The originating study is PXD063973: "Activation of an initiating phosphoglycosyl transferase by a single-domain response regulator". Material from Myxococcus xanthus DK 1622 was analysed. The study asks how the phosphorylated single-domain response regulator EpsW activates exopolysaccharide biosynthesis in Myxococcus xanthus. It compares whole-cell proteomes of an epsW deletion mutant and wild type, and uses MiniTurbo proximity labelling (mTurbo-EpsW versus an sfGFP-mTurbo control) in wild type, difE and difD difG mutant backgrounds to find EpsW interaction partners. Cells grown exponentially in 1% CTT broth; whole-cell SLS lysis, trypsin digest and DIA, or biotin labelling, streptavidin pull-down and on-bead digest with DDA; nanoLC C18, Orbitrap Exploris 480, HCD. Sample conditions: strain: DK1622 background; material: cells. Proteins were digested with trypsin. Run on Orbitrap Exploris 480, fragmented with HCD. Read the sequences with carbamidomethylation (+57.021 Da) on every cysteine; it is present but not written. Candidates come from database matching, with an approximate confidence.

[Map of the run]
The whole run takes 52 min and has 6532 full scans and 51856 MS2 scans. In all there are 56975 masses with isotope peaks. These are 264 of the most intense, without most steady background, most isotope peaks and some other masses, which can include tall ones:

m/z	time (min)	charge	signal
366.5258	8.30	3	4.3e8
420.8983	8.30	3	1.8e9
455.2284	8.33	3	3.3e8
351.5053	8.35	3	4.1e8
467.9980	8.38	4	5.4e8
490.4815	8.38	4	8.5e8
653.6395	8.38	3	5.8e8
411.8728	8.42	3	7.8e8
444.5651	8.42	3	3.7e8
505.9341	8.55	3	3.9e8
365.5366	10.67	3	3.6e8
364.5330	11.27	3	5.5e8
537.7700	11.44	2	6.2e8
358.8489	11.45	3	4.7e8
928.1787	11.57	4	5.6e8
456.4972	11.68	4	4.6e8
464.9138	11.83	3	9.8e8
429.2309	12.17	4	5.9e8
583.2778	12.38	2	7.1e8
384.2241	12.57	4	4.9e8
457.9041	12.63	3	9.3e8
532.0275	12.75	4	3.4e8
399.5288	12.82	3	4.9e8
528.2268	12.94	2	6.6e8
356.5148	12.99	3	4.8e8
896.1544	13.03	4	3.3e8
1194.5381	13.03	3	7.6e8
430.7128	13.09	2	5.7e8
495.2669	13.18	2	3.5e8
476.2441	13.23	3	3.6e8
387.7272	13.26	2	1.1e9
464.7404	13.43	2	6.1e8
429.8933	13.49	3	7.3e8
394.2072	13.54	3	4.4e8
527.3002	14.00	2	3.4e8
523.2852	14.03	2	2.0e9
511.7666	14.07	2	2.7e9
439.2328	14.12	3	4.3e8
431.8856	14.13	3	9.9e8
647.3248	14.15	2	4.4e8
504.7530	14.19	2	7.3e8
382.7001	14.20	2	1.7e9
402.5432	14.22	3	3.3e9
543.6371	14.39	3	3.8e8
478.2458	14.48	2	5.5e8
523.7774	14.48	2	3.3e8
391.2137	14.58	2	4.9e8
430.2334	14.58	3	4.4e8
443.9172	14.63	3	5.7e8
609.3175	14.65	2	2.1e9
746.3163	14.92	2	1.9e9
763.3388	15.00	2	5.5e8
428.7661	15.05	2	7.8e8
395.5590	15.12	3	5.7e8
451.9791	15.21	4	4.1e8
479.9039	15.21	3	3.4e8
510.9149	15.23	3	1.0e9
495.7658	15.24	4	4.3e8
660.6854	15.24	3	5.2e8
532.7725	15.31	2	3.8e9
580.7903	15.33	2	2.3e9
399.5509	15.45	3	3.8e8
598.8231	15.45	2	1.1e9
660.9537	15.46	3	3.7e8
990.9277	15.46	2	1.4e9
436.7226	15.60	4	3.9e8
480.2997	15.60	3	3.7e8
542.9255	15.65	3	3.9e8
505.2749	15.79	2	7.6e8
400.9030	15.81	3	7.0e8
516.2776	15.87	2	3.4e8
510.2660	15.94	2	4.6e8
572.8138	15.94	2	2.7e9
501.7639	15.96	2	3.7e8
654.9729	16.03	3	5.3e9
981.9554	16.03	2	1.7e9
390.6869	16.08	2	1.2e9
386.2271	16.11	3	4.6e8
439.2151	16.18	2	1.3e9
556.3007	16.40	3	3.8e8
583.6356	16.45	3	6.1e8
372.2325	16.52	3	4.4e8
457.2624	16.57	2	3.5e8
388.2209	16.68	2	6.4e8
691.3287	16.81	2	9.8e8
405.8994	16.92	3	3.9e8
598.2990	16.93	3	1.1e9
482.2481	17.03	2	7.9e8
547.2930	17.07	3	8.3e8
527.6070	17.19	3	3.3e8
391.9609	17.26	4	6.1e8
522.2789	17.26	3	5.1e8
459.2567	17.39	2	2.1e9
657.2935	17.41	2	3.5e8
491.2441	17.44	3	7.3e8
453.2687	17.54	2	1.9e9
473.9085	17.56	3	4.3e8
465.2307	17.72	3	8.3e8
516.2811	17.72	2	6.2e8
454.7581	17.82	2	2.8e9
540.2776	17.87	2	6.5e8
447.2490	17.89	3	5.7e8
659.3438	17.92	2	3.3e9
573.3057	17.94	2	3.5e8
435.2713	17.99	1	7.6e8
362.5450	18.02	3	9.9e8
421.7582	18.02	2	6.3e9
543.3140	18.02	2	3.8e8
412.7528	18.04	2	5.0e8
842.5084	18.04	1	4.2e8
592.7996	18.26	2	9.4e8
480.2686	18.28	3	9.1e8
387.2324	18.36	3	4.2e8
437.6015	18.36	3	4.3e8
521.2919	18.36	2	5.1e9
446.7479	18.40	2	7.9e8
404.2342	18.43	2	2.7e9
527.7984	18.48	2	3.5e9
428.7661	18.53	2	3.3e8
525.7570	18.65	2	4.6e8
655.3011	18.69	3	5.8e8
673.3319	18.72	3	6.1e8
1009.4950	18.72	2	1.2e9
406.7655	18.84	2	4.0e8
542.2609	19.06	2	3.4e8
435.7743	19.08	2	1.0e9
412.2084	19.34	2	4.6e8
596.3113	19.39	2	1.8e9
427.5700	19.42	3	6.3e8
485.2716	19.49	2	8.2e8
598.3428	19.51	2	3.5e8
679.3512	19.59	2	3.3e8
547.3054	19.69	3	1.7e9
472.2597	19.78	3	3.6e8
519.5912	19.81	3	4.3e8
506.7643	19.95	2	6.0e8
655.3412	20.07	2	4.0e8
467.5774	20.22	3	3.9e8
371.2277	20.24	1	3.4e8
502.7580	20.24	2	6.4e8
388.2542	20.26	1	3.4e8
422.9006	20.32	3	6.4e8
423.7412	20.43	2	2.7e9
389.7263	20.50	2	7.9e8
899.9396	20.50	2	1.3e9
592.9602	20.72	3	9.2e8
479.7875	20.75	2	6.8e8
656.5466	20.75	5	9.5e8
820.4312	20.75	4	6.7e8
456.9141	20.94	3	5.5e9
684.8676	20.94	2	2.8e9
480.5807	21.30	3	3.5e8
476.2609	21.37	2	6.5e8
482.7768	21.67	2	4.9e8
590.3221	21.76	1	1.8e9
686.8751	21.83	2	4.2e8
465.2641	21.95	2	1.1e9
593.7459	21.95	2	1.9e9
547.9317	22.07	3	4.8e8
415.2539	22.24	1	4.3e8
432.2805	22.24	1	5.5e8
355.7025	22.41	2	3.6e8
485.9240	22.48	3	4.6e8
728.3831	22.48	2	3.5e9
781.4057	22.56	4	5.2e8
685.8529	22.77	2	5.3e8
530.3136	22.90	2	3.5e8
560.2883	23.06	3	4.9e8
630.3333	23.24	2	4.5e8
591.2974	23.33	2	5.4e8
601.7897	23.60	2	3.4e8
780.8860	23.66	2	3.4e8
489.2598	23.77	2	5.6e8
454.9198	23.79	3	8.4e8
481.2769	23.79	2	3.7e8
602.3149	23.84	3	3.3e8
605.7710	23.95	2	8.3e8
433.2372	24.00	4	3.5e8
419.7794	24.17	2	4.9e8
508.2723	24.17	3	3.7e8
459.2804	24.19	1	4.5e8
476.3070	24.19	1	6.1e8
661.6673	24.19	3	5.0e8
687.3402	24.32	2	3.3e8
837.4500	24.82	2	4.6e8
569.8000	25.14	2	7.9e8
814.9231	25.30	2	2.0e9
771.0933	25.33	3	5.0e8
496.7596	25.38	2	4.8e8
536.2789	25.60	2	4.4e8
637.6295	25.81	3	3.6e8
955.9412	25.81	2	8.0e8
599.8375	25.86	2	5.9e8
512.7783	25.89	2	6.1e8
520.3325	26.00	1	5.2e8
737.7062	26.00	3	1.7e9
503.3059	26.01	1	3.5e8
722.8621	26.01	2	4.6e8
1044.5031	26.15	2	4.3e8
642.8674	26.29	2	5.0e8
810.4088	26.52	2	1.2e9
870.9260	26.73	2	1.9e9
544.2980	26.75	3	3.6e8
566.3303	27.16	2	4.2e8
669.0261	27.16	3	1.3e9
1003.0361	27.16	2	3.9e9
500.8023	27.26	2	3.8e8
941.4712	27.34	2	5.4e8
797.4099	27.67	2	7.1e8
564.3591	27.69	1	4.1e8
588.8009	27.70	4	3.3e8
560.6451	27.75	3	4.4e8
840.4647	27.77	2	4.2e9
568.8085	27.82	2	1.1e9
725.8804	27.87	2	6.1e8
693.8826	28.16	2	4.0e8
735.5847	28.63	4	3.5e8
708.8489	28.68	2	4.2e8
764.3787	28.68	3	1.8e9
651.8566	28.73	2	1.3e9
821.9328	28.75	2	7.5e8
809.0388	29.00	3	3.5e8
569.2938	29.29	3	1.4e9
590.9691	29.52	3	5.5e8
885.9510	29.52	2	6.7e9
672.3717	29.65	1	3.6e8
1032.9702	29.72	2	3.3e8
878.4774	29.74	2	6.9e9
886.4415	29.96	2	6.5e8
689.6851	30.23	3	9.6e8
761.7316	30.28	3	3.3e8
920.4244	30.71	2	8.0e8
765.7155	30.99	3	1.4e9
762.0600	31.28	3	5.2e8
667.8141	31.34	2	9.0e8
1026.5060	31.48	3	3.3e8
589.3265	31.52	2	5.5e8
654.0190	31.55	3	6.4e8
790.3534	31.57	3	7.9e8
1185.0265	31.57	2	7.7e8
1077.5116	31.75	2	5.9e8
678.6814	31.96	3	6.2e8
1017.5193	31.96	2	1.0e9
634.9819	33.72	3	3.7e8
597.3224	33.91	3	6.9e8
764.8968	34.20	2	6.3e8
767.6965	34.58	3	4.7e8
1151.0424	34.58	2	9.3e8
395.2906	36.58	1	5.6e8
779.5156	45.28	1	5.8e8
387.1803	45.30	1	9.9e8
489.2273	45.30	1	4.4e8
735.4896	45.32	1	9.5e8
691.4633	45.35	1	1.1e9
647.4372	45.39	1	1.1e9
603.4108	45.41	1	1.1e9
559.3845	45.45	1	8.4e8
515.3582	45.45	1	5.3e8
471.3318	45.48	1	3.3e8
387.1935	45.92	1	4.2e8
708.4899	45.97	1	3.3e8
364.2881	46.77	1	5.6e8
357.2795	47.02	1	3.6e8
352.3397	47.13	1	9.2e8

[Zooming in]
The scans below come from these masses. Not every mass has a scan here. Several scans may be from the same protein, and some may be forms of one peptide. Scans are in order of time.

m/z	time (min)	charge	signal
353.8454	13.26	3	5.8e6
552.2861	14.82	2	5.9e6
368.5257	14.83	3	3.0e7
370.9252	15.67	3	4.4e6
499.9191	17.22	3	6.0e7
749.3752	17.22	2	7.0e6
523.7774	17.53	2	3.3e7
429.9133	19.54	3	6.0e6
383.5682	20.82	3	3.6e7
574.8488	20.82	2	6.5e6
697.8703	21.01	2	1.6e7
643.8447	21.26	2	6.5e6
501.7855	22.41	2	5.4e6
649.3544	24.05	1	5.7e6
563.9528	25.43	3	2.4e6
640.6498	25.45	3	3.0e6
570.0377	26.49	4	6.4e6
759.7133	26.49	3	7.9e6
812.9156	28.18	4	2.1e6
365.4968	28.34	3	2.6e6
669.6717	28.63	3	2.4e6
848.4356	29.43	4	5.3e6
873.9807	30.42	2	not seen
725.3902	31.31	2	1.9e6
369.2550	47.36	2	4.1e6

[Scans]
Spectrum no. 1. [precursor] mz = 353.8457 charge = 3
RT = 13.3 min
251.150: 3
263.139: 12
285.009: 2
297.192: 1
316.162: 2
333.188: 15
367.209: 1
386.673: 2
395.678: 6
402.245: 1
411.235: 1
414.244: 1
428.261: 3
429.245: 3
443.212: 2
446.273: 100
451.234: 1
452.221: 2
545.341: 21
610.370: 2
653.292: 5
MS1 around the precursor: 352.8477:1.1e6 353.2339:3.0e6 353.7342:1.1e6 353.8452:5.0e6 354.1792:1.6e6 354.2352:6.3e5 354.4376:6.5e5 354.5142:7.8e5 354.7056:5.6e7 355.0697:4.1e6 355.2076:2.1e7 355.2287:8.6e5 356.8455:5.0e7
Marked peaks: y(3) +FER (451.23), y(5) +SD (653.29), y(6)++ +H (395.68), y(7)++ +I (452.22), b(8)++ (443.21), y(6)-H2O++ (386.67)
ID: GVIHSDFER
Certainty: very likely
Source protein: Ribosome-binding ATPase YchF (ychF, Q1DF97)

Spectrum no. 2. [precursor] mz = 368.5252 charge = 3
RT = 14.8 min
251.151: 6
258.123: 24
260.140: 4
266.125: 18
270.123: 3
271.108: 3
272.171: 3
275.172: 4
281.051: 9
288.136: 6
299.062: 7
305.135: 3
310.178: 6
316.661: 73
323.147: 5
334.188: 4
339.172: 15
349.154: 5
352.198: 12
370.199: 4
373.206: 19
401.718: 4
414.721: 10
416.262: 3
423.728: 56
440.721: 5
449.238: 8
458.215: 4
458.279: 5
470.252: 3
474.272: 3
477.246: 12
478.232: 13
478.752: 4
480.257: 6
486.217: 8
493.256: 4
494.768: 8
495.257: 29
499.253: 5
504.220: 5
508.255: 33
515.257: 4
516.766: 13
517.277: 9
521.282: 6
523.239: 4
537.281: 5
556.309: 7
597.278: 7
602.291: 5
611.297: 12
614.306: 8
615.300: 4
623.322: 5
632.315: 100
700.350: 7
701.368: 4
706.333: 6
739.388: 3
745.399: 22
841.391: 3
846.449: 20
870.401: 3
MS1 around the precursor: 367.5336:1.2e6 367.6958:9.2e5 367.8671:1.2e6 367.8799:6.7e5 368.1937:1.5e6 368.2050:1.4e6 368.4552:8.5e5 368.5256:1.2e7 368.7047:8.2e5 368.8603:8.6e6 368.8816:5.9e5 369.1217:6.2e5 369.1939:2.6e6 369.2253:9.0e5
Marked peaks: y(2) +YK (310.18), y(4) +QG (495.26), y(5) +H (632.32), y(5)++ (316.66), y(6) +I (745.40), y(6)++ (373.21), y(7) +T (846.45), y(7)++ (423.73), y(8)++ +W (516.77), b(2) +AW (258.12), y(4)-H2O (477.25), y(4)-NH3 (478.23), y(7)-H2O++ (414.72), y(8)-NH3++ (508.26), internal IH (251.15), internal WT-CO (260.14), internal HQ (266.13), internal WT-H2O (270.12), internal WT (288.14), internal HQG (323.15), internal TIH-H2O (334.19), internal QGY (349.15), internal TIH (352.20), internal TIHQ (480.26)
ID: AWTIHQGYK
Certainty: near certain
Source protein: Ribosome-binding ATPase YchF (ychF, Q1DF97)

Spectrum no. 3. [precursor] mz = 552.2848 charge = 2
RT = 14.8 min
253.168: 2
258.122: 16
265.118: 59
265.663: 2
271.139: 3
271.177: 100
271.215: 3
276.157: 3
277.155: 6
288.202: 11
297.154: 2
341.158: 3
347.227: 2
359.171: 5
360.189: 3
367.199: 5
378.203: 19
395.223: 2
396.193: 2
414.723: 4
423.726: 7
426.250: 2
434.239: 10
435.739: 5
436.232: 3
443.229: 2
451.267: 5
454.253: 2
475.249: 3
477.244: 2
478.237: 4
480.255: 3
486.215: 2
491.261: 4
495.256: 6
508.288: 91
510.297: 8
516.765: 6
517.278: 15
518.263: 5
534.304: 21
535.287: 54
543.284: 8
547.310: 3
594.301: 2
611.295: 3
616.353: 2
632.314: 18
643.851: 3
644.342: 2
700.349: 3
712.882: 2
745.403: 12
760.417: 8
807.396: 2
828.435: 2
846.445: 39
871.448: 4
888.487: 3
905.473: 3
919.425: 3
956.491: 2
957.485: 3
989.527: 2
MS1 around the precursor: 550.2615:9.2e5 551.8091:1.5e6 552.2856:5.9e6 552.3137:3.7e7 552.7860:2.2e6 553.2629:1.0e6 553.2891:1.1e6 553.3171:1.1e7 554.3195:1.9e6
Same neutral mass as scan 2, at another charge and at about the same time. Recurring here: that scan's b(2), y(4), y(5), y(6), y(7), y(7)++ and y(8)++.
Marked peaks: y(3) +GYK (367.20), y(4) +Q (495.26), y(5) +H (632.31), y(6) +I (745.40), y(7) +T (846.45), y(7)++ (423.73), y(8)++ +W (516.77), b(2) +AW (258.12), b(3) +T (359.17), y(4)-H2O (477.24), y(7)-H2O (828.44), y(7)-H2O++ (414.72), b(3)-H2O (341.16), b(6)-H2O++ (360.19), prec-H2O++ (543.28), internal IHQG (436.23), internal TIHQ (480.26)
ID: AWTIHQGYK
Certainty: near certain
Source protein: Ribosome-binding ATPase YchF (ychF, Q1DF97)

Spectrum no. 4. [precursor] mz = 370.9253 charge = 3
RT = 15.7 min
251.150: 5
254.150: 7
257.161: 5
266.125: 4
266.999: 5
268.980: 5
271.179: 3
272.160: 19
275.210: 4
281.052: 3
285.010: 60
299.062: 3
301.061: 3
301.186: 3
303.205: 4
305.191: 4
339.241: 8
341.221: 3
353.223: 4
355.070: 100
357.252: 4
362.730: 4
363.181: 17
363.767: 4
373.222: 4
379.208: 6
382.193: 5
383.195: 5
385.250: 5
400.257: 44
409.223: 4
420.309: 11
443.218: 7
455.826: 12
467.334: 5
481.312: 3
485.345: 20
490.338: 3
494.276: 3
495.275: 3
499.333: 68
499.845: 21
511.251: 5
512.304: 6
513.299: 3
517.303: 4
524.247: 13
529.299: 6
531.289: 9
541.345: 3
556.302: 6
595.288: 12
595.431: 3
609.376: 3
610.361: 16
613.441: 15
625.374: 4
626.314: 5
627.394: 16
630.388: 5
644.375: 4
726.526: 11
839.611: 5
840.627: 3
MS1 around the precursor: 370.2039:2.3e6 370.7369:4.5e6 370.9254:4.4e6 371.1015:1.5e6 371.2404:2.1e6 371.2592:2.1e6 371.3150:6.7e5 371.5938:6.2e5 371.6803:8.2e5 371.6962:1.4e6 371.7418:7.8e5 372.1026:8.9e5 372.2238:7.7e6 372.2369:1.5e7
Marked peaks: y(2) +KK (275.21), y(4) +PL (485.35), y(5) +K (613.44), y(6) +I (726.53), y(6)++ (363.77), y(7) +L (839.61), y(7)++ (420.31), y(8)++ +A (455.83), b(3) +LSA (272.16), b(4) +L (385.25), y(4)-H2O (467.33), y(9)-H2O++ (490.34), b(3)-H2O (254.15), a(4) (357.25), internal IKP (339.24)
ID: LSALIKPLKK
Certainty: near certain
Source protein: Ribosome-binding ATPase YchF (ychF, Q1DF97)

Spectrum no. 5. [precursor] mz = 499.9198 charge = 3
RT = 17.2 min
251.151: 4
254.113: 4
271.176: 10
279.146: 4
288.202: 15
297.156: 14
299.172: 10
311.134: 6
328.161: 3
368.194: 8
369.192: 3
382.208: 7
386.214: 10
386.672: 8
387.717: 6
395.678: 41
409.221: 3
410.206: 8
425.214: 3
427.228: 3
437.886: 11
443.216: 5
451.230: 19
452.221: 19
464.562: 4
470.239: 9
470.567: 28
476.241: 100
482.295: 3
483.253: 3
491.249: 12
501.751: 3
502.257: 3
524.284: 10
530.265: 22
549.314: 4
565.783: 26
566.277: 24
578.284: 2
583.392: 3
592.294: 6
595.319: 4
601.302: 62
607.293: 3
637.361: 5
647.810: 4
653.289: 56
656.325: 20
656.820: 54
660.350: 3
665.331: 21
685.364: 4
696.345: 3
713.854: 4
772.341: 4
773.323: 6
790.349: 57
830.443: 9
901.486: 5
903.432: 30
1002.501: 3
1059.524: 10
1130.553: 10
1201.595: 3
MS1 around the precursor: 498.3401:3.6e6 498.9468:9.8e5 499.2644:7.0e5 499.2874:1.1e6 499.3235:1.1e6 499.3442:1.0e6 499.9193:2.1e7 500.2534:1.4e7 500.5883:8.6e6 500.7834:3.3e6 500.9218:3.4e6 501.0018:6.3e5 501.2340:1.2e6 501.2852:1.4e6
Against scan 1, this peptide measures about 438.22 Da heavier. Recurring here: that scan's y(3), y(5), y(6)++ and y(7)++.
Marked peaks: y(3) +FER (451.23), y(5) +SD (653.29), y(6) +H (790.35), y(6)++ (395.68), y(7) +I (903.43), y(7)++ (452.22), y(8) +V (1002.50), y(8)++ (501.75), y(9) +G (1059.52), y(9)++ (530.27), y(10) +A (1130.55), y(10)++ (565.78), y(11) +A (1201.60), y(11)++ (601.30), y(12)++ +Q (665.33), y(13)++ +P (713.85), y(13)+++ (476.24), b(3) +APQ (297.16), b(4) +A (368.19), b(7) +AGV (595.32), y(6)-H2O (772.34), y(6)-NH3 (773.32), y(6)-H2O++ (386.67), y(7)-H2O++ (443.22), y(11)-H2O++ (592.29), y(12)-H2O++ (656.33), y(12)-NH3++ (656.82), b(3)-H2O (279.15), internal IH (251.15), internal AAGV (299.17), internal QAAG (328.16), internal PQAAG (425.21), internal PQAAGV (524.28), y(8)++ iso1 (502.26)
ID: APQAAGVIHSDFER
Certainty: near certain
Source protein: Ribosome-binding ATPase YchF (ychF, Q1DF97)

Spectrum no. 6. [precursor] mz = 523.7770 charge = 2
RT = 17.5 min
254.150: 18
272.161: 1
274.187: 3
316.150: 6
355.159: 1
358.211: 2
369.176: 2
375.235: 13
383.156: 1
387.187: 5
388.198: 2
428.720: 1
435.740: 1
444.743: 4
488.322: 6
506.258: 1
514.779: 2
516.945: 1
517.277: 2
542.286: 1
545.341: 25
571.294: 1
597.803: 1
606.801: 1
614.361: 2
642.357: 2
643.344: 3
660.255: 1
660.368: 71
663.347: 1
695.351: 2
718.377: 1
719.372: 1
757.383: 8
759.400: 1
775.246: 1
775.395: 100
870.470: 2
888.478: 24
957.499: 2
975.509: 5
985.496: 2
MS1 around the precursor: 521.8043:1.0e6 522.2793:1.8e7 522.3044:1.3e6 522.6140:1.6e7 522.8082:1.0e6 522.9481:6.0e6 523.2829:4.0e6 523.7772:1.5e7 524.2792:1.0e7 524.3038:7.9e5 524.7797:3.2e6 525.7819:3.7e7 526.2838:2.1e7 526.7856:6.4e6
Marked peaks: y(2) +VR (274.19), y(3) +T (375.24), y(4) +I (488.32), y(5) +G (545.34), y(6) +N[Deamidated] (660.37), y(7) +D (775.40), y(7)++ (388.20), y(8) +L (888.48), y(8)++ (444.74), y(9) +S (975.51), b(3) +ASL (272.16), b(4) +D (387.19), y(3)-NH3 (358.21), y(6)-H2O (642.36), y(6)-NH3 (643.34), y(7)-H2O (757.38), y(8)-H2O (870.47), y(8)-H2O++ (435.74), y(9)-H2O (957.50), b(3)-H2O (254.15), b(4)-H2O (369.18), internal SLD (316.15)
ID: ASLDN[Deamidated]GITVR
Certainty: near certain
Source protein: Ribosome-binding ATPase YchF (ychF, Q1DF97)

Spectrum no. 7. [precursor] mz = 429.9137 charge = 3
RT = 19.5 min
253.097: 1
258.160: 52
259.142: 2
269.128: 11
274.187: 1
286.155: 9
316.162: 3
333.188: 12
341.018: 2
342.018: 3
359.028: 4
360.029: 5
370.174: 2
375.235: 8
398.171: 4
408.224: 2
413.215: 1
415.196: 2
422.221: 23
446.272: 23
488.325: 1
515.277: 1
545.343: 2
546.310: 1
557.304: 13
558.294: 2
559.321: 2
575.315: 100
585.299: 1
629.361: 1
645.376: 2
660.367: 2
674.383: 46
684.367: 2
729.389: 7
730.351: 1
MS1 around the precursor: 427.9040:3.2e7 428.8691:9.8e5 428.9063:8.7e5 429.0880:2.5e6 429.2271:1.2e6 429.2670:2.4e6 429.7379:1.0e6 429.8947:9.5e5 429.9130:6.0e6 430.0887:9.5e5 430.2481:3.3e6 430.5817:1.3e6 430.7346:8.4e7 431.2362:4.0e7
Compared with scan 6, this peptide measures about 241.18 Da heavier. Shared peaks include scan 6's y(2), y(3), y(4), y(5) and y(6).
Marked peaks: y(2) +VR (274.19), y(3) +T (375.24), y(4) +I (488.33), y(5) +G (545.34), y(6) +N[Deamidated] (660.37), b(11)++ (557.30)
ID: IKASLDN[Deamidated]GITVR
Certainty: likely
Source protein: Ribosome-binding ATPase YchF (ychF, Q1DF97), if the peptide is right

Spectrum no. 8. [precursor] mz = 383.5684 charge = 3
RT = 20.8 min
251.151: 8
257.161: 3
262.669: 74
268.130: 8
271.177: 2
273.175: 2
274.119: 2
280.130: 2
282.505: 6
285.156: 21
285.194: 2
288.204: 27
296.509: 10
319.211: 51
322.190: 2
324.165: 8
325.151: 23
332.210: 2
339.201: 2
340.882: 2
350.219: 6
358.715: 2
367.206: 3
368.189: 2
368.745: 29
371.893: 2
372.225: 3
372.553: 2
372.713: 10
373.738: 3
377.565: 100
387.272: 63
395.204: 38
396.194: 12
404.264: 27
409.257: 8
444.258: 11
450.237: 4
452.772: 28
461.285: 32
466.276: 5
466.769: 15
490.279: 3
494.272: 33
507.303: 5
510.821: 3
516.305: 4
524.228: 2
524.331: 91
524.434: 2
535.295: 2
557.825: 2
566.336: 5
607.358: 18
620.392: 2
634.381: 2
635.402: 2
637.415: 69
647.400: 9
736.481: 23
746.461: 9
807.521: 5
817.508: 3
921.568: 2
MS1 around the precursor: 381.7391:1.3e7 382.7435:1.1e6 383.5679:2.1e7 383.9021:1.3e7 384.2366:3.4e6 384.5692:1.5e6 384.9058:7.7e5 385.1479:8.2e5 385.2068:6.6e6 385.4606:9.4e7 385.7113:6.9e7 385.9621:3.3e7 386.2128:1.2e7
Marked peaks: y(2) +LR (288.20), y(3) +V (387.27), y(4) +H (524.33), y(4)++ (262.67), y(5) +L (637.42), y(5)++ (319.21), y(6) +V (736.48), y(6)++ (368.75), y(7) +A (807.52), y(7)++ (404.26), y(8) +N (921.57), y(8)++ (461.29), y(9)++ +V (510.82), y(9)+++ (340.88), y(2)-NH3 (271.18), y(4)-NH3 (507.30), y(5)-NH3 (620.39), y(8)-NH3++ (452.77), b(3)-H2O (324.17), b(3)-NH3 (325.15), b(4)-H2O (395.20), b(5)-H2O (494.27), b(6)-H2O (607.36), b(7)-H2O++ (372.71), prec-H2O+++ (377.57), internal LH (251.15), internal VNA (285.16), internal VLH (350.22)
ID: QVNAVLHVLR
Certainty: near certain
Source protein: Ribosome-binding ATPase YchF (ychF, Q1DF97)

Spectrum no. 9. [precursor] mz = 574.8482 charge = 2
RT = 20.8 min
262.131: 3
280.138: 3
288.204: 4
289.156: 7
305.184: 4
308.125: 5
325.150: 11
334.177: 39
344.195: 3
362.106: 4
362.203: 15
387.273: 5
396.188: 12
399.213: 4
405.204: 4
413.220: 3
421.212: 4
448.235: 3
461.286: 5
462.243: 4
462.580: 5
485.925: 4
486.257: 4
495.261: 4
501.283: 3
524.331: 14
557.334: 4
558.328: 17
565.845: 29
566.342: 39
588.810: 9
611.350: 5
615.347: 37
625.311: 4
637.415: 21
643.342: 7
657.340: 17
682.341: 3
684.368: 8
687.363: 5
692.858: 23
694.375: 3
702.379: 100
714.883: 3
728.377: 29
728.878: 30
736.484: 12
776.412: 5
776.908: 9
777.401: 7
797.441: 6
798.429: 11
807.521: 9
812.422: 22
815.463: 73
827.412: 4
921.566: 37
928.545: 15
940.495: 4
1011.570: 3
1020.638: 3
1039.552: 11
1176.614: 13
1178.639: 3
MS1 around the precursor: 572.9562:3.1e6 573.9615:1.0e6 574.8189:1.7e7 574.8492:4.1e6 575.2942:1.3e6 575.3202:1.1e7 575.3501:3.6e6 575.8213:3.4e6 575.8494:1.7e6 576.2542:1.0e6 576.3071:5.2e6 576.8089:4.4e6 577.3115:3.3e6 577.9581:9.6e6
Same neutral mass as scan 8, at another charge and at about the same time. The peaks in common include that scan's y(2), y(3), y(4), y(5), y(6), y(7), y(8) and y(8)++.
Marked peaks: y(2) +LR (288.20), y(3) +V (387.27), y(4) +H (524.33), y(5) +L (637.42), y(6) +V (736.48), y(7) +A (807.52), y(8) +N (921.57), y(8)++ (461.29), y(9) +V (1020.64), b(4) (413.22), b(3)-NH3 (325.15), b(4)-NH3 (396.19), b(5)-NH3 (495.26), prec-H2O++ (565.85), prec-NH3++ (566.34)
ID: QVNAVLHVLR
Certainty: near certain
Source protein: Ribosome-binding ATPase YchF (ychF, Q1DF97)
Probable second peptide in the scan: GYIISGPVGTGK/2 at m/z 574.82, with y(3) (305.18), b(3) (334.18), y(4) (362.20), y(6) (558.33), y(7) (615.35), y(8) (702.38), y(9) (815.46), y(10) (928.55)

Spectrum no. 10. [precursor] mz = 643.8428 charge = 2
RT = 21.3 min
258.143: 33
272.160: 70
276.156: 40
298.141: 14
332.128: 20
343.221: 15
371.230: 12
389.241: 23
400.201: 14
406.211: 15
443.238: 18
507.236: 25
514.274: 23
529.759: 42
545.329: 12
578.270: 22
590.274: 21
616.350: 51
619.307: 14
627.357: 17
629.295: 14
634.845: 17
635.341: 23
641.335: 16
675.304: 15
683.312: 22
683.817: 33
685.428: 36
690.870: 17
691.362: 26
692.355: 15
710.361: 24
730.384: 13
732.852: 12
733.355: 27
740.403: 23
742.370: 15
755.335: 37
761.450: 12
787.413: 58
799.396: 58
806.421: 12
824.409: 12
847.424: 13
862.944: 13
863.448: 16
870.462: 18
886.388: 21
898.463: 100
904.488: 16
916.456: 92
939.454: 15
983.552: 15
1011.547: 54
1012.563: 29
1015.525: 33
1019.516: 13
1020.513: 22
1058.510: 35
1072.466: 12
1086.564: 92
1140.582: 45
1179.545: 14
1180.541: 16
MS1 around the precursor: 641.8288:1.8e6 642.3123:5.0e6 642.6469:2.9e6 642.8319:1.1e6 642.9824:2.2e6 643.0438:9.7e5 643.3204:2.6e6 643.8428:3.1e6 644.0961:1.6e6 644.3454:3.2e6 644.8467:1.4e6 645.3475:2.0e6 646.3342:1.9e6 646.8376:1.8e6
Marked peaks: y(3) +CVK (406.21), y(5) +PL (616.35), y(6) +N (730.38), y(7) +G (787.41), y(8) +E (916.46), y(9) +V (1015.53), y(10) +A (1086.56), b(3) +TVA (272.16), b(4) +V (371.23), b(11) (1140.58), prec-H2O++ (634.85), prec-H2O++ iso1 (635.34)
ID: TVAVEGNPLCVK
Certainty: near certain
Source protein: Uncharacterized protein (MXAN_1303, Q1DCR3)
Probable second peptide in the scan: MAEMTQPDSIVWCDGSEAEKKR/4 at m/z 642.79, with b(3) (332.13), y(8) (904.49), y(9) (1019.52), y(10) (1179.55)

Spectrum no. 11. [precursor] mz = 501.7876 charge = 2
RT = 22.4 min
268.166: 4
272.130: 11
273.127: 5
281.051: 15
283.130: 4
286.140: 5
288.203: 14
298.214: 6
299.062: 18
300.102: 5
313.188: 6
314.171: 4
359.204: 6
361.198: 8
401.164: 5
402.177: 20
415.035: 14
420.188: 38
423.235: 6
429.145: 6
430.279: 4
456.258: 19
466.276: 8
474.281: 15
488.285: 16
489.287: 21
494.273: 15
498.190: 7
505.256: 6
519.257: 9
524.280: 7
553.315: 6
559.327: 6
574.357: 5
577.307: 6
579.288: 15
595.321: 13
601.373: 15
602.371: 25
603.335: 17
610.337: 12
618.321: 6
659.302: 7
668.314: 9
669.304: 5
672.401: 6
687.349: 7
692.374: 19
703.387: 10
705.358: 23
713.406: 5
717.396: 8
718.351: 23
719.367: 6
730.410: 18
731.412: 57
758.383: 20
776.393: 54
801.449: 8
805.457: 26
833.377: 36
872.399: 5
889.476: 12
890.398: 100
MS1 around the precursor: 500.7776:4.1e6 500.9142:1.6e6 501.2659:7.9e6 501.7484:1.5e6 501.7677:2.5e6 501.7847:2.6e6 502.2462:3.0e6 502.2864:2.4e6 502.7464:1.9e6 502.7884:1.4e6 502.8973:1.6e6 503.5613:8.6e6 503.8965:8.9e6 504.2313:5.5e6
Marked peaks: no ion series assigned
ID: unassigned

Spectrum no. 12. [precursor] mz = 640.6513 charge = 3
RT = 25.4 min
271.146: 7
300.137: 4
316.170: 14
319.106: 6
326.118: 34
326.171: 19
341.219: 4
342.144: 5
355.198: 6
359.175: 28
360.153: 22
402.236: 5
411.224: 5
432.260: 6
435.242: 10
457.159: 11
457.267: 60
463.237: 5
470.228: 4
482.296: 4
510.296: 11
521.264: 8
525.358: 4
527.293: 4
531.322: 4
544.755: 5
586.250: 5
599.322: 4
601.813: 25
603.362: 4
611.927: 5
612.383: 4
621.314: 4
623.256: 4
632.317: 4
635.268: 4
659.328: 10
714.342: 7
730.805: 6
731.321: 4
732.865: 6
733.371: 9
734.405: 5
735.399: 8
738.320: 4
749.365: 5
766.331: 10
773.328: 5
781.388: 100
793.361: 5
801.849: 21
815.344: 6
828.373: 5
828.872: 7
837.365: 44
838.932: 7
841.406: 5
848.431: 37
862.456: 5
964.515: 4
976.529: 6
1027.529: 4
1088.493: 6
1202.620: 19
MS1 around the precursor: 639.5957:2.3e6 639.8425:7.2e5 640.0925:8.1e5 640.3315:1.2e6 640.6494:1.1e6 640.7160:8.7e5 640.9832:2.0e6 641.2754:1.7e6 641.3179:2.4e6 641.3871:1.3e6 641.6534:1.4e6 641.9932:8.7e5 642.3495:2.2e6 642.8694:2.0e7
Marked peaks: y(8) (848.43), y(9) +K (976.53), y(11) +PE (1202.62), y(11)++ (601.81), y(12)++ +D (659.33), y(13)++ +F (732.87), y(14)++ +P (781.39), y(14)+++ (521.26), b(3) +NMI (359.18), y(7)-H2O (733.37), internal PEK (355.20), internal PFD (360.15), internal DPEK (470.23), internal PFDPE (586.25), internal PFDPEK (714.34)
ID: NMIPFDPEKPMTTSGVR
Certainty: very likely
Source protein: Serine hydroxymethyltransferase (glyA, Q1D345)

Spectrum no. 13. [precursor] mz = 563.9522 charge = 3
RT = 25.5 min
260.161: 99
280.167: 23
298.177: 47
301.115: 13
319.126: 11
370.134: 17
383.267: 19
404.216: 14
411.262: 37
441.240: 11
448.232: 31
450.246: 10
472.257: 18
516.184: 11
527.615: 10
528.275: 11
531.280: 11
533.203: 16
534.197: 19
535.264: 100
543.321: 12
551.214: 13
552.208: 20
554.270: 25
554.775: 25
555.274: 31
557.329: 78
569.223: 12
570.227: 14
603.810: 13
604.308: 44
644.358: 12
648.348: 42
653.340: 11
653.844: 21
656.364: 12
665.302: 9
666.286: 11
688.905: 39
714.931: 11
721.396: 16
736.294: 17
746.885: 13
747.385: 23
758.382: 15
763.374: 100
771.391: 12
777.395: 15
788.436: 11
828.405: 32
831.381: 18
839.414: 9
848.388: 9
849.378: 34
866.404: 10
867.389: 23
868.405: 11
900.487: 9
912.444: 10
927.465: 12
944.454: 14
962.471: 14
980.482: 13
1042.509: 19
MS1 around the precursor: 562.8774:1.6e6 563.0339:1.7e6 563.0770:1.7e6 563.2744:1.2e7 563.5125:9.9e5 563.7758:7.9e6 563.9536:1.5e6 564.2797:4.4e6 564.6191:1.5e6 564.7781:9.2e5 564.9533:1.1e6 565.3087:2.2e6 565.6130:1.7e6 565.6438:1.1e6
Marked peaks: y(3) +SWR (448.23), y(4) +S (535.26), y(5) +L (648.35), y(6) +D (763.37), b(6) (656.36), b(7) +D (771.39), b(8) +G (828.41), b(10) +VD (1042.51)
ID: VKDAELDGVDLSSWR
Certainty: near certain
Source protein: AMP-binding protein (MXAN_6636, Q1CXX0)

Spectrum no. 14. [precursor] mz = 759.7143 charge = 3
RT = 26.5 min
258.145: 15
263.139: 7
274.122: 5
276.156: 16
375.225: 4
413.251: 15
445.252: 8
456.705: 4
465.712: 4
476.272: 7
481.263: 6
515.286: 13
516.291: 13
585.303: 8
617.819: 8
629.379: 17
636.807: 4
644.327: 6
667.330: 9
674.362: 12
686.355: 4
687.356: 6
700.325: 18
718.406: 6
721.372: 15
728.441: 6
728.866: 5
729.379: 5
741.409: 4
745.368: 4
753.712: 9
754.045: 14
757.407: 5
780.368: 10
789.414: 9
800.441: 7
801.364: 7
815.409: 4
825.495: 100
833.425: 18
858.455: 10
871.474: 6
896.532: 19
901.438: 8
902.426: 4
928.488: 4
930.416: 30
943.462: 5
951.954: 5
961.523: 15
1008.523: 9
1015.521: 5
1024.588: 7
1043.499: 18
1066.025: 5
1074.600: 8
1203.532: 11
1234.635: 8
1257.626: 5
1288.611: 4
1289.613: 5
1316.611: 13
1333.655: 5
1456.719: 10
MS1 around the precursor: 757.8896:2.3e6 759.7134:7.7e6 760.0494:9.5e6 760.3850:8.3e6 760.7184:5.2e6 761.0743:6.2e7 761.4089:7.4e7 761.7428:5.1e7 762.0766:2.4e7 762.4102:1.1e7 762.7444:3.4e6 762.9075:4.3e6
Marked peaks: y(2) +EK (276.16), y(3) +V (375.23), y(4) +T (476.27), y(6) +LE (718.41), y(7) +D (833.43), y(8) +K (961.52), y(8)++ (481.26), y(9) +L (1074.60), y(10) +C (1234.64), y(10)++ (617.82), y(11)++ +L (674.36), y(13)++ +TE (789.41), y(18)+++ (721.37), b(5) (585.30), b(6) +D (700.33), b(7) +T (801.36), b(8) +E (930.42), b(8)++ (465.71), b(9) +L (1043.50), b(10) +C (1203.53), b(11) +L (1316.61), b(13)++ +KD (780.37), b(15)++ +LE (901.44), b(16)++ +T (951.95), b(18)++ +VE (1066.03), y(2)-H2O (258.15), y(7)-H2O (815.41), b(8)-H2O++ (456.71), b(16)-NH3++ (943.46), a(8) (902.43), prec-H2O+++ (753.71), prec-NH3+++ (754.05), internal LC (274.12)
ID: DRDVVDTELCLKDLETVEK
Certainty: near certain
Source protein: Ribosome-binding ATPase YchF (ychF, Q1DF97)

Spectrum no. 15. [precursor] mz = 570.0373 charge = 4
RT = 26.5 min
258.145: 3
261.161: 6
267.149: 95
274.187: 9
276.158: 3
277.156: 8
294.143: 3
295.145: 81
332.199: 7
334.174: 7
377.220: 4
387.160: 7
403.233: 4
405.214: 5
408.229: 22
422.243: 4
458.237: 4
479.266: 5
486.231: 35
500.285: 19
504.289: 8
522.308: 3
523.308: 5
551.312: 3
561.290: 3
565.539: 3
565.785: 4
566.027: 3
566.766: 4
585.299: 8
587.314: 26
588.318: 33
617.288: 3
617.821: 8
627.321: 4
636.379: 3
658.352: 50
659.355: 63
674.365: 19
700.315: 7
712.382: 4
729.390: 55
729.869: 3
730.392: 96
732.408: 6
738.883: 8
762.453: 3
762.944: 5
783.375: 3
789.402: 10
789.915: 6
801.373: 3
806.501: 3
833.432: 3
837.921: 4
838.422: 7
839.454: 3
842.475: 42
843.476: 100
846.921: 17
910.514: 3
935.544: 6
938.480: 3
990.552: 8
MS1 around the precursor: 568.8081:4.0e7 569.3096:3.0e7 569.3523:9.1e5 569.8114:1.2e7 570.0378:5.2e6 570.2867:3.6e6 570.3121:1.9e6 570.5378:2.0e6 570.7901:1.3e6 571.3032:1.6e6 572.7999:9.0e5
The same neutral mass as scan 14, at another charge and at about the same time. Recurring here: scan 14's b(5), b(6), b(7), y(2), y(7), y(10)++, y(11)++ and y(13)++.
Marked peaks: y(2) +EK (276.16), y(7) (833.43), y(10)++ +CLK (617.82), y(11)++ +L (674.37), y(12)++ +E (738.88), y(13)++ +T (789.40), y(14)++ +D (846.92), b(3) +DRD (387.16), b(4) +V (486.23), b(5) +V (585.30), b(6) +D (700.32), b(7) +T (801.37), y(2)-H2O (258.15), y(12)-H2O++ (729.87), y(14)-H2O++ (837.92), a(4) (458.24), prec-H2O++++ (565.54), prec-NH3++++ (565.79), y(14)-H2O++ iso1 (838.42)
ID: DRDVVDTELCLKDLETVEK
Certainty: near certain
Source protein: Ribosome-binding ATPase YchF (ychF, Q1DF97)
Probable second peptide in the scan: FFLAASPEVR/2 at m/z 568.81, with y(2) (274.19), b(2) (295.15), b(3) (408.23), b(4) (479.27), y(4) (500.29), y(5) (587.31), y(6) (658.35), y(7) (729.39), y(8) (842.48)

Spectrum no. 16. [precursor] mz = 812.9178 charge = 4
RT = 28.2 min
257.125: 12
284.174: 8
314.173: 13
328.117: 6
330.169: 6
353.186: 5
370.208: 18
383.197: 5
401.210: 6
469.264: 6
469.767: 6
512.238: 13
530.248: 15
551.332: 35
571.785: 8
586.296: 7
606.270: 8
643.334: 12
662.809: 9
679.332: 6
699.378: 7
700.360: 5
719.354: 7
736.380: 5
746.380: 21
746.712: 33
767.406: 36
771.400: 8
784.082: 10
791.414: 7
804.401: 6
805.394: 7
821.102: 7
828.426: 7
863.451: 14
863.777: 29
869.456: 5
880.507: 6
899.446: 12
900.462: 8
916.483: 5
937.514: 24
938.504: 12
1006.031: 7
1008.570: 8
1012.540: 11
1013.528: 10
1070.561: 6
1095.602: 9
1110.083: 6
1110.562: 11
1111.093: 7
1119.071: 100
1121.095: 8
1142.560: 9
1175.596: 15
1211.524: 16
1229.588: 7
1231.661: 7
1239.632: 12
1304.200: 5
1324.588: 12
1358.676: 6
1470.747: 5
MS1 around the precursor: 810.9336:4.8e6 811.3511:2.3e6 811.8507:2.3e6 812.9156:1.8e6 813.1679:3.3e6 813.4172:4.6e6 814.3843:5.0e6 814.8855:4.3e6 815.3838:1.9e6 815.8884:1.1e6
Marked peaks: y(2) +HK (284.17), y(5) +PGL (551.33), y(7) +SE (767.41), y(8) +L (880.51), y(9) +G (937.51), y(9)++ (469.26), y(10) +A (1008.57), y(11) +S (1095.60), y(19)++ (1006.03), y(20)++ +E (1070.56), y(21)++ +P (1119.07), y(21)+++ (746.38), y(22)++ +L (1175.60), y(22)+++ (784.08), y(23)++ +Q (1239.63), y(24)+++ +Q (869.46), b(3) +ALE (314.17), b(4) +S (401.21), b(5) +E (530.25), b(6) +I (643.33), b(7) +Q (771.40), b(8) +Q (899.45), b(9) +L (1012.54), y(8)-NH3 (863.45), y(21)-H2O++ (1110.08), y(21)-NH3++ (1110.56), b(4)-H2O (383.20), b(5)-H2O (512.24), internal QQ (257.13), internal LES (330.17), internal IQQ (370.21), y(9)++ iso1 (469.77), y(21)+++ iso1 (746.71)
ID: ALESEIQQLPESERPGFLESAGLSEPGLHK
Certainty: very likely
Source protein: Ribosome-binding ATPase YchF (ychF, Q1DF97)

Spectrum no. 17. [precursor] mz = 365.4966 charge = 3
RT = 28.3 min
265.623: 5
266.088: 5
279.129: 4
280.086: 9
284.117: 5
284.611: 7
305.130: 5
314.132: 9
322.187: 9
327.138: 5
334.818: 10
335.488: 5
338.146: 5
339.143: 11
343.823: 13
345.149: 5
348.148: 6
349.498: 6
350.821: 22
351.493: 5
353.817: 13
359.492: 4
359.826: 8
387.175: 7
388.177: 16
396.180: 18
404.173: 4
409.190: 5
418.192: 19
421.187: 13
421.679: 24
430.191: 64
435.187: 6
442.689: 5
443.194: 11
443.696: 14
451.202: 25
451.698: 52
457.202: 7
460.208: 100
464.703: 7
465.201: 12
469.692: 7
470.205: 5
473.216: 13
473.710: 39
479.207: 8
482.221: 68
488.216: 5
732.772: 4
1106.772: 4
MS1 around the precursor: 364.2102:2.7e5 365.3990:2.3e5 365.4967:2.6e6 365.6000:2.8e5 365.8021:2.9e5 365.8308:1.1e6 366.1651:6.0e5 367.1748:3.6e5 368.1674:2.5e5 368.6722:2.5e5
Marked peaks: no ion series assigned
ID: unassigned

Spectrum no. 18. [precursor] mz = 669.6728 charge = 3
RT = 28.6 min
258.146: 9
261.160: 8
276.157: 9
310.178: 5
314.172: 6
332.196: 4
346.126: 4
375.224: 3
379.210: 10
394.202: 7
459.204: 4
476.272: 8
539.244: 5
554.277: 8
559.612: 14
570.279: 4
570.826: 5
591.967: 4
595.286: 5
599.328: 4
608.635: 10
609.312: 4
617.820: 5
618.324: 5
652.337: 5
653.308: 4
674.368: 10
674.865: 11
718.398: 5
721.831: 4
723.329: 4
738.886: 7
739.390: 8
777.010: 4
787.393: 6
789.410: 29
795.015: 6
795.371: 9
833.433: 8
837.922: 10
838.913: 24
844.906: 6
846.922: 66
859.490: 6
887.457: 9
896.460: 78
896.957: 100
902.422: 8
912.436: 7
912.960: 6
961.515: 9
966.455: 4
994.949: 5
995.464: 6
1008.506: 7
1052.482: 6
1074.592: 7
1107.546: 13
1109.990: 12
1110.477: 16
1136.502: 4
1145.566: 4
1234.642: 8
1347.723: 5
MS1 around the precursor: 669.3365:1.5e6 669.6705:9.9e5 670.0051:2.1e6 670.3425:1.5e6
Marked peaks: y(2) +EK (276.16), y(3) +V (375.22), y(4) +T (476.27), y(6) +LE (718.40), y(7) +D (833.43), y(8) +K (961.52), y(10) +CL (1234.64), y(10)++ (617.82), y(11) +L (1347.72), y(11)++ (674.37), y(12)++ +E (738.89), y(13)++ +T (789.41), y(14)++ +D (846.92), y(15)++ +V (896.46), b(3) +DVV (314.17), y(2)-H2O (258.15), y(10)-NH3++ (609.31), y(14)-H2O++ (837.92), y(15)-H2O++ (887.46), internal DTE (346.13), y(10)++ iso1 (618.32), y(11)++ iso1 (674.87), y(12)++ iso1 (739.39), y(15)++ iso1 (896.96)
ID: DVVDTELCLKDLETVEK picked at isotope +1
Certainty: near certain
Source protein: Ribosome-binding ATPase YchF (ychF, Q1DF97)

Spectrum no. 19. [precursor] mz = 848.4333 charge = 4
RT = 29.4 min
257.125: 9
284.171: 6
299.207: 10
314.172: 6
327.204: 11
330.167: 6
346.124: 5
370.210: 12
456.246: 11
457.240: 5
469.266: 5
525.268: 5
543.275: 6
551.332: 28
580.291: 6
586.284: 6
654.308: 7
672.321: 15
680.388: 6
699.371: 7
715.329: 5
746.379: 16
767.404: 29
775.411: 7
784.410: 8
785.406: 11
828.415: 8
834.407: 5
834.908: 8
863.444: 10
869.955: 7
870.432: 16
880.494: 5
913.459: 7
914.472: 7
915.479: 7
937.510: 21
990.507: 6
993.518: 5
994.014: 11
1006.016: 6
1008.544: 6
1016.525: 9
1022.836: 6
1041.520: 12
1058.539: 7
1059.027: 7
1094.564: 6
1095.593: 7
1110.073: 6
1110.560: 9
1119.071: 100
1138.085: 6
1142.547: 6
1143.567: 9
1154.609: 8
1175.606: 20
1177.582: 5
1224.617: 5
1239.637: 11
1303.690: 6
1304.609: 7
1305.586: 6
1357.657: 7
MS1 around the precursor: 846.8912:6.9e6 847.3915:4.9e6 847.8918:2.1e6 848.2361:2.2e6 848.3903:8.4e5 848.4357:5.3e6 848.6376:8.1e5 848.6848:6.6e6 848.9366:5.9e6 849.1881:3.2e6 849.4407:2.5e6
Compared with scan 16, this peptide measures about 142.06 Da heavier. The peaks in common include that scan's y(9), y(9)++, y(11), y(19)++, y(21)++, y(21)+++, y(22)++ and y(23)++. Moved by the same mass: that scan's b(3) to 456.25 (b(5) here), b(4) to 543.28 (b(6) here), b(5) to 672.32 (b(7) here), b(6) to 785.41 (b(8) here), b(7) to 913.46 (b(9) here).
Marked peaks: y(2) +HK (284.17), y(5) +PGL (551.33), y(7) +SE (767.40), y(8) +L (880.49), y(9) +G (937.51), y(9)++ (469.27), y(10) +A (1008.54), y(11) +S (1095.59), y(12) +E (1224.62), y(19)++ (1006.02), y(21)++ +PE (1119.07), y(21)+++ (746.38), y(22)++ +L (1175.61), y(23)++ +Q (1239.64), b(4) (327.20), b(5) +E (456.25), b(6) +S (543.28), b(7) +E (672.32), b(8) +I (785.41), b(9) +Q (913.46), b(10) +Q (1041.52), b(11) +L (1154.61), y(21)-H2O++ (1110.07), y(21)-NH3++ (1110.56), b(6)-H2O (525.27), b(7)-H2O (654.31), a(4) (299.21), internal QQ (257.13), internal ALE (314.17), internal LES (330.17), internal ESE (346.12), internal IQQ (370.21)
ID: AAALESEIQQLPESERPGFLESAGLSEPGLHK
Certainty: near certain
Source protein: Ribosome-binding ATPase YchF (ychF, Q1DF97)

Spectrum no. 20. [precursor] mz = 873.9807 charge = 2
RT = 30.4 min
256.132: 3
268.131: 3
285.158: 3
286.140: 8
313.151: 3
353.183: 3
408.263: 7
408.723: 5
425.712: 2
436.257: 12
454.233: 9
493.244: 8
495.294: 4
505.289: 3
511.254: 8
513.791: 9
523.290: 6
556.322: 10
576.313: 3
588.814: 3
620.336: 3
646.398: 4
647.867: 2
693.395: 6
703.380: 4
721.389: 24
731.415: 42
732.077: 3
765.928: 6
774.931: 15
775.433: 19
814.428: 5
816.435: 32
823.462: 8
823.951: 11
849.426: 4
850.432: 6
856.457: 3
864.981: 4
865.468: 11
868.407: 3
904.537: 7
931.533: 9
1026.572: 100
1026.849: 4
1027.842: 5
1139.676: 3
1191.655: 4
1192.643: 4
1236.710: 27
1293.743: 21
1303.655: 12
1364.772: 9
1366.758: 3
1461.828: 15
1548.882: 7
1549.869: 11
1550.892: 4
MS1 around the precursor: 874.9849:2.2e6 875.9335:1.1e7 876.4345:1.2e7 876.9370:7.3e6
Marked peaks: y(5) (556.32), y(7) +PY (816.44), y(9) +PL (1026.57), y(9)++ (513.79), y(10) +I (1139.68), y(11) +P (1236.71), y(12) +G (1293.74), y(13) +A (1364.77), y(14) +P (1461.83), y(14)++ (731.42), y(15) +S (1548.88), y(15)++ (774.93), y(16)++ +P (823.46), b(3) +TPS (286.14), b(5) +PA (454.23), b(6) +G (511.25), b(8) +PI (721.39), b(10) +PL (931.53), b(12) +PY (1191.66), y(15)-H2O++ (765.93), b(3)-H2O (268.13), b(6)-H2O (493.24), b(8)-H2O (703.38), a(8) (693.40), prec-H2O++ (864.98), prec-NH3++ (865.47), internal SPA (256.13), internal NVA (285.16), internal SPAG (313.15), internal PSPA (353.18), internal PAGPI (436.26), y(15)++ iso1 (775.43)
ID: TPSPAGPIPLPYPNVAR
Certainty: near certain
Source protein: Uncharacterized protein (MXAN_1303, Q1DCR3)

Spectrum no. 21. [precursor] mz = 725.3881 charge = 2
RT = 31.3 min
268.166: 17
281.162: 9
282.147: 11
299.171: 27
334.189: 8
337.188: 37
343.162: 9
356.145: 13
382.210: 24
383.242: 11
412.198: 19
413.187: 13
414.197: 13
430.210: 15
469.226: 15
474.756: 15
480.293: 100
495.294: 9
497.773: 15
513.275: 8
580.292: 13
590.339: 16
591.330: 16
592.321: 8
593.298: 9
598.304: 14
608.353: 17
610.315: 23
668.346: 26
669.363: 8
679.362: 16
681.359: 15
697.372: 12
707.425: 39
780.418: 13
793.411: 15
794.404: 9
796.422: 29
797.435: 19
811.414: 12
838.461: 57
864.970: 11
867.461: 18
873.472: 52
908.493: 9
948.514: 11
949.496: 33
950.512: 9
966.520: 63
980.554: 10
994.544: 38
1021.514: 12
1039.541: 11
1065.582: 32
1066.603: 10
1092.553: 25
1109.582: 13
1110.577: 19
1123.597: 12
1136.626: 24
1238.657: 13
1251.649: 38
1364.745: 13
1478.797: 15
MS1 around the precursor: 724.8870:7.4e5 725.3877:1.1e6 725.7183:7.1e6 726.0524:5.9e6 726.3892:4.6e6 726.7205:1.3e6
Marked peaks: y(6) (796.42), y(7) +A (867.46), y(8) +L (980.55), y(9) +E (1109.58), y(11)++ +PE (668.35), b(4) (469.23), y(5)-H2O (681.36), y(9)-NH3 (1092.55), y(9) iso1 (1110.58)
ID: LPEELAPYFIEK picked at isotope +1
Certainty: likely
Source protein: Riboflavin synthase (ribE, Q1D348), if the peptide is right

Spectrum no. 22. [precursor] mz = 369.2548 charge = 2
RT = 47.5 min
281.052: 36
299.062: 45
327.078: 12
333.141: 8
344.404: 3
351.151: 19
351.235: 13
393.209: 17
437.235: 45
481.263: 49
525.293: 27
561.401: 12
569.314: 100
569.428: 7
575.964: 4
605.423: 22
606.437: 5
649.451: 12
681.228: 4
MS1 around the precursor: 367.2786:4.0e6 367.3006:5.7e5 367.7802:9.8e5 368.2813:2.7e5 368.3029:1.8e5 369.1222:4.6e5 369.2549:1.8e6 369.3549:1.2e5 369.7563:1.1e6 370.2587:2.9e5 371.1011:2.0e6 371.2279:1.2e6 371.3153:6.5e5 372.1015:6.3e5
Marked peaks: no ion series assigned
ID: unidentified

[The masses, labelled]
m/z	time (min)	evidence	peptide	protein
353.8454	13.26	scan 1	GVIHSDFER	ychF
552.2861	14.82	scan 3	AWTIHQGYK	ychF
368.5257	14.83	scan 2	AWTIHQGYK	ychF
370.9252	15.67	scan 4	LSALIKPLKK	ychF
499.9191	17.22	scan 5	APQAAGVIHSDFER	ychF
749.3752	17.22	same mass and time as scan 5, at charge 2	APQAAGVIHSDFER	ychF
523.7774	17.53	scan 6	ASLDN[Deamidated]GITVR	ychF
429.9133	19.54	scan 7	IKASLDN[Deamidated]GITVR (uncertain)	ychF, if the peptide is right
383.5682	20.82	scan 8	QVNAVLHVLR	ychF
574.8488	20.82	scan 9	QVNAVLHVLR	ychF
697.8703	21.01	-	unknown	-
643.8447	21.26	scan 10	TVAVEGNPLCVK	Uncharacterized protein (Q1DCR3)
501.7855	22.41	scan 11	unknown	-
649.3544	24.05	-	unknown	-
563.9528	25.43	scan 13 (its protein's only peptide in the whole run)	VKDAELDGVDLSSWR	AMP-binding protein (Q1CXX0) (rests on one peptide)
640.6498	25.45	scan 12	NMIPFDPEKPMTTSGVR	glyA
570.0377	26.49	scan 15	DRDVVDTELCLKDLETVEK	ychF
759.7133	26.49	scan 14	DRDVVDTELCLKDLETVEK	ychF
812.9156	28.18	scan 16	ALESEIQQLPESERPGFLESAGLSEPGLHK	ychF
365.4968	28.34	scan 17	unknown	-
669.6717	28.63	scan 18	DVVDTELCLKDLETVEK picked at isotope +1	ychF
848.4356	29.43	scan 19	AAALESEIQQLPESERPGFLESAGLSEPGLHK	ychF
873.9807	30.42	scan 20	TPSPAGPIPLPYPNVAR	Uncharacterized protein (Q1DCR3)
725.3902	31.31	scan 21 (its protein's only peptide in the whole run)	LPEELAPYFIEK picked at isotope +1 (uncertain)	ribE, if the peptide is right (rests on one peptide)
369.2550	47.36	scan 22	unknown	-

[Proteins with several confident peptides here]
- Scans 1, 2, 3, 4, 5, 6, 8, 9, 14, 15, 16, 18 and 19: 10 peptides of Ribosome-binding ATPase YchF (ychF, Q1DF97). These scans cover residues 54-63, 96-105, 124-142, 173-182, 243-274 and 298-320 of its 369 residues. Scan 7 may belong here too.
- Scans 10 and 20: 2 peptides of Uncharacterized protein (MXAN_1303, Q1DCR3). These scans cover residues 30-46 and 56-67 of its 154 residues.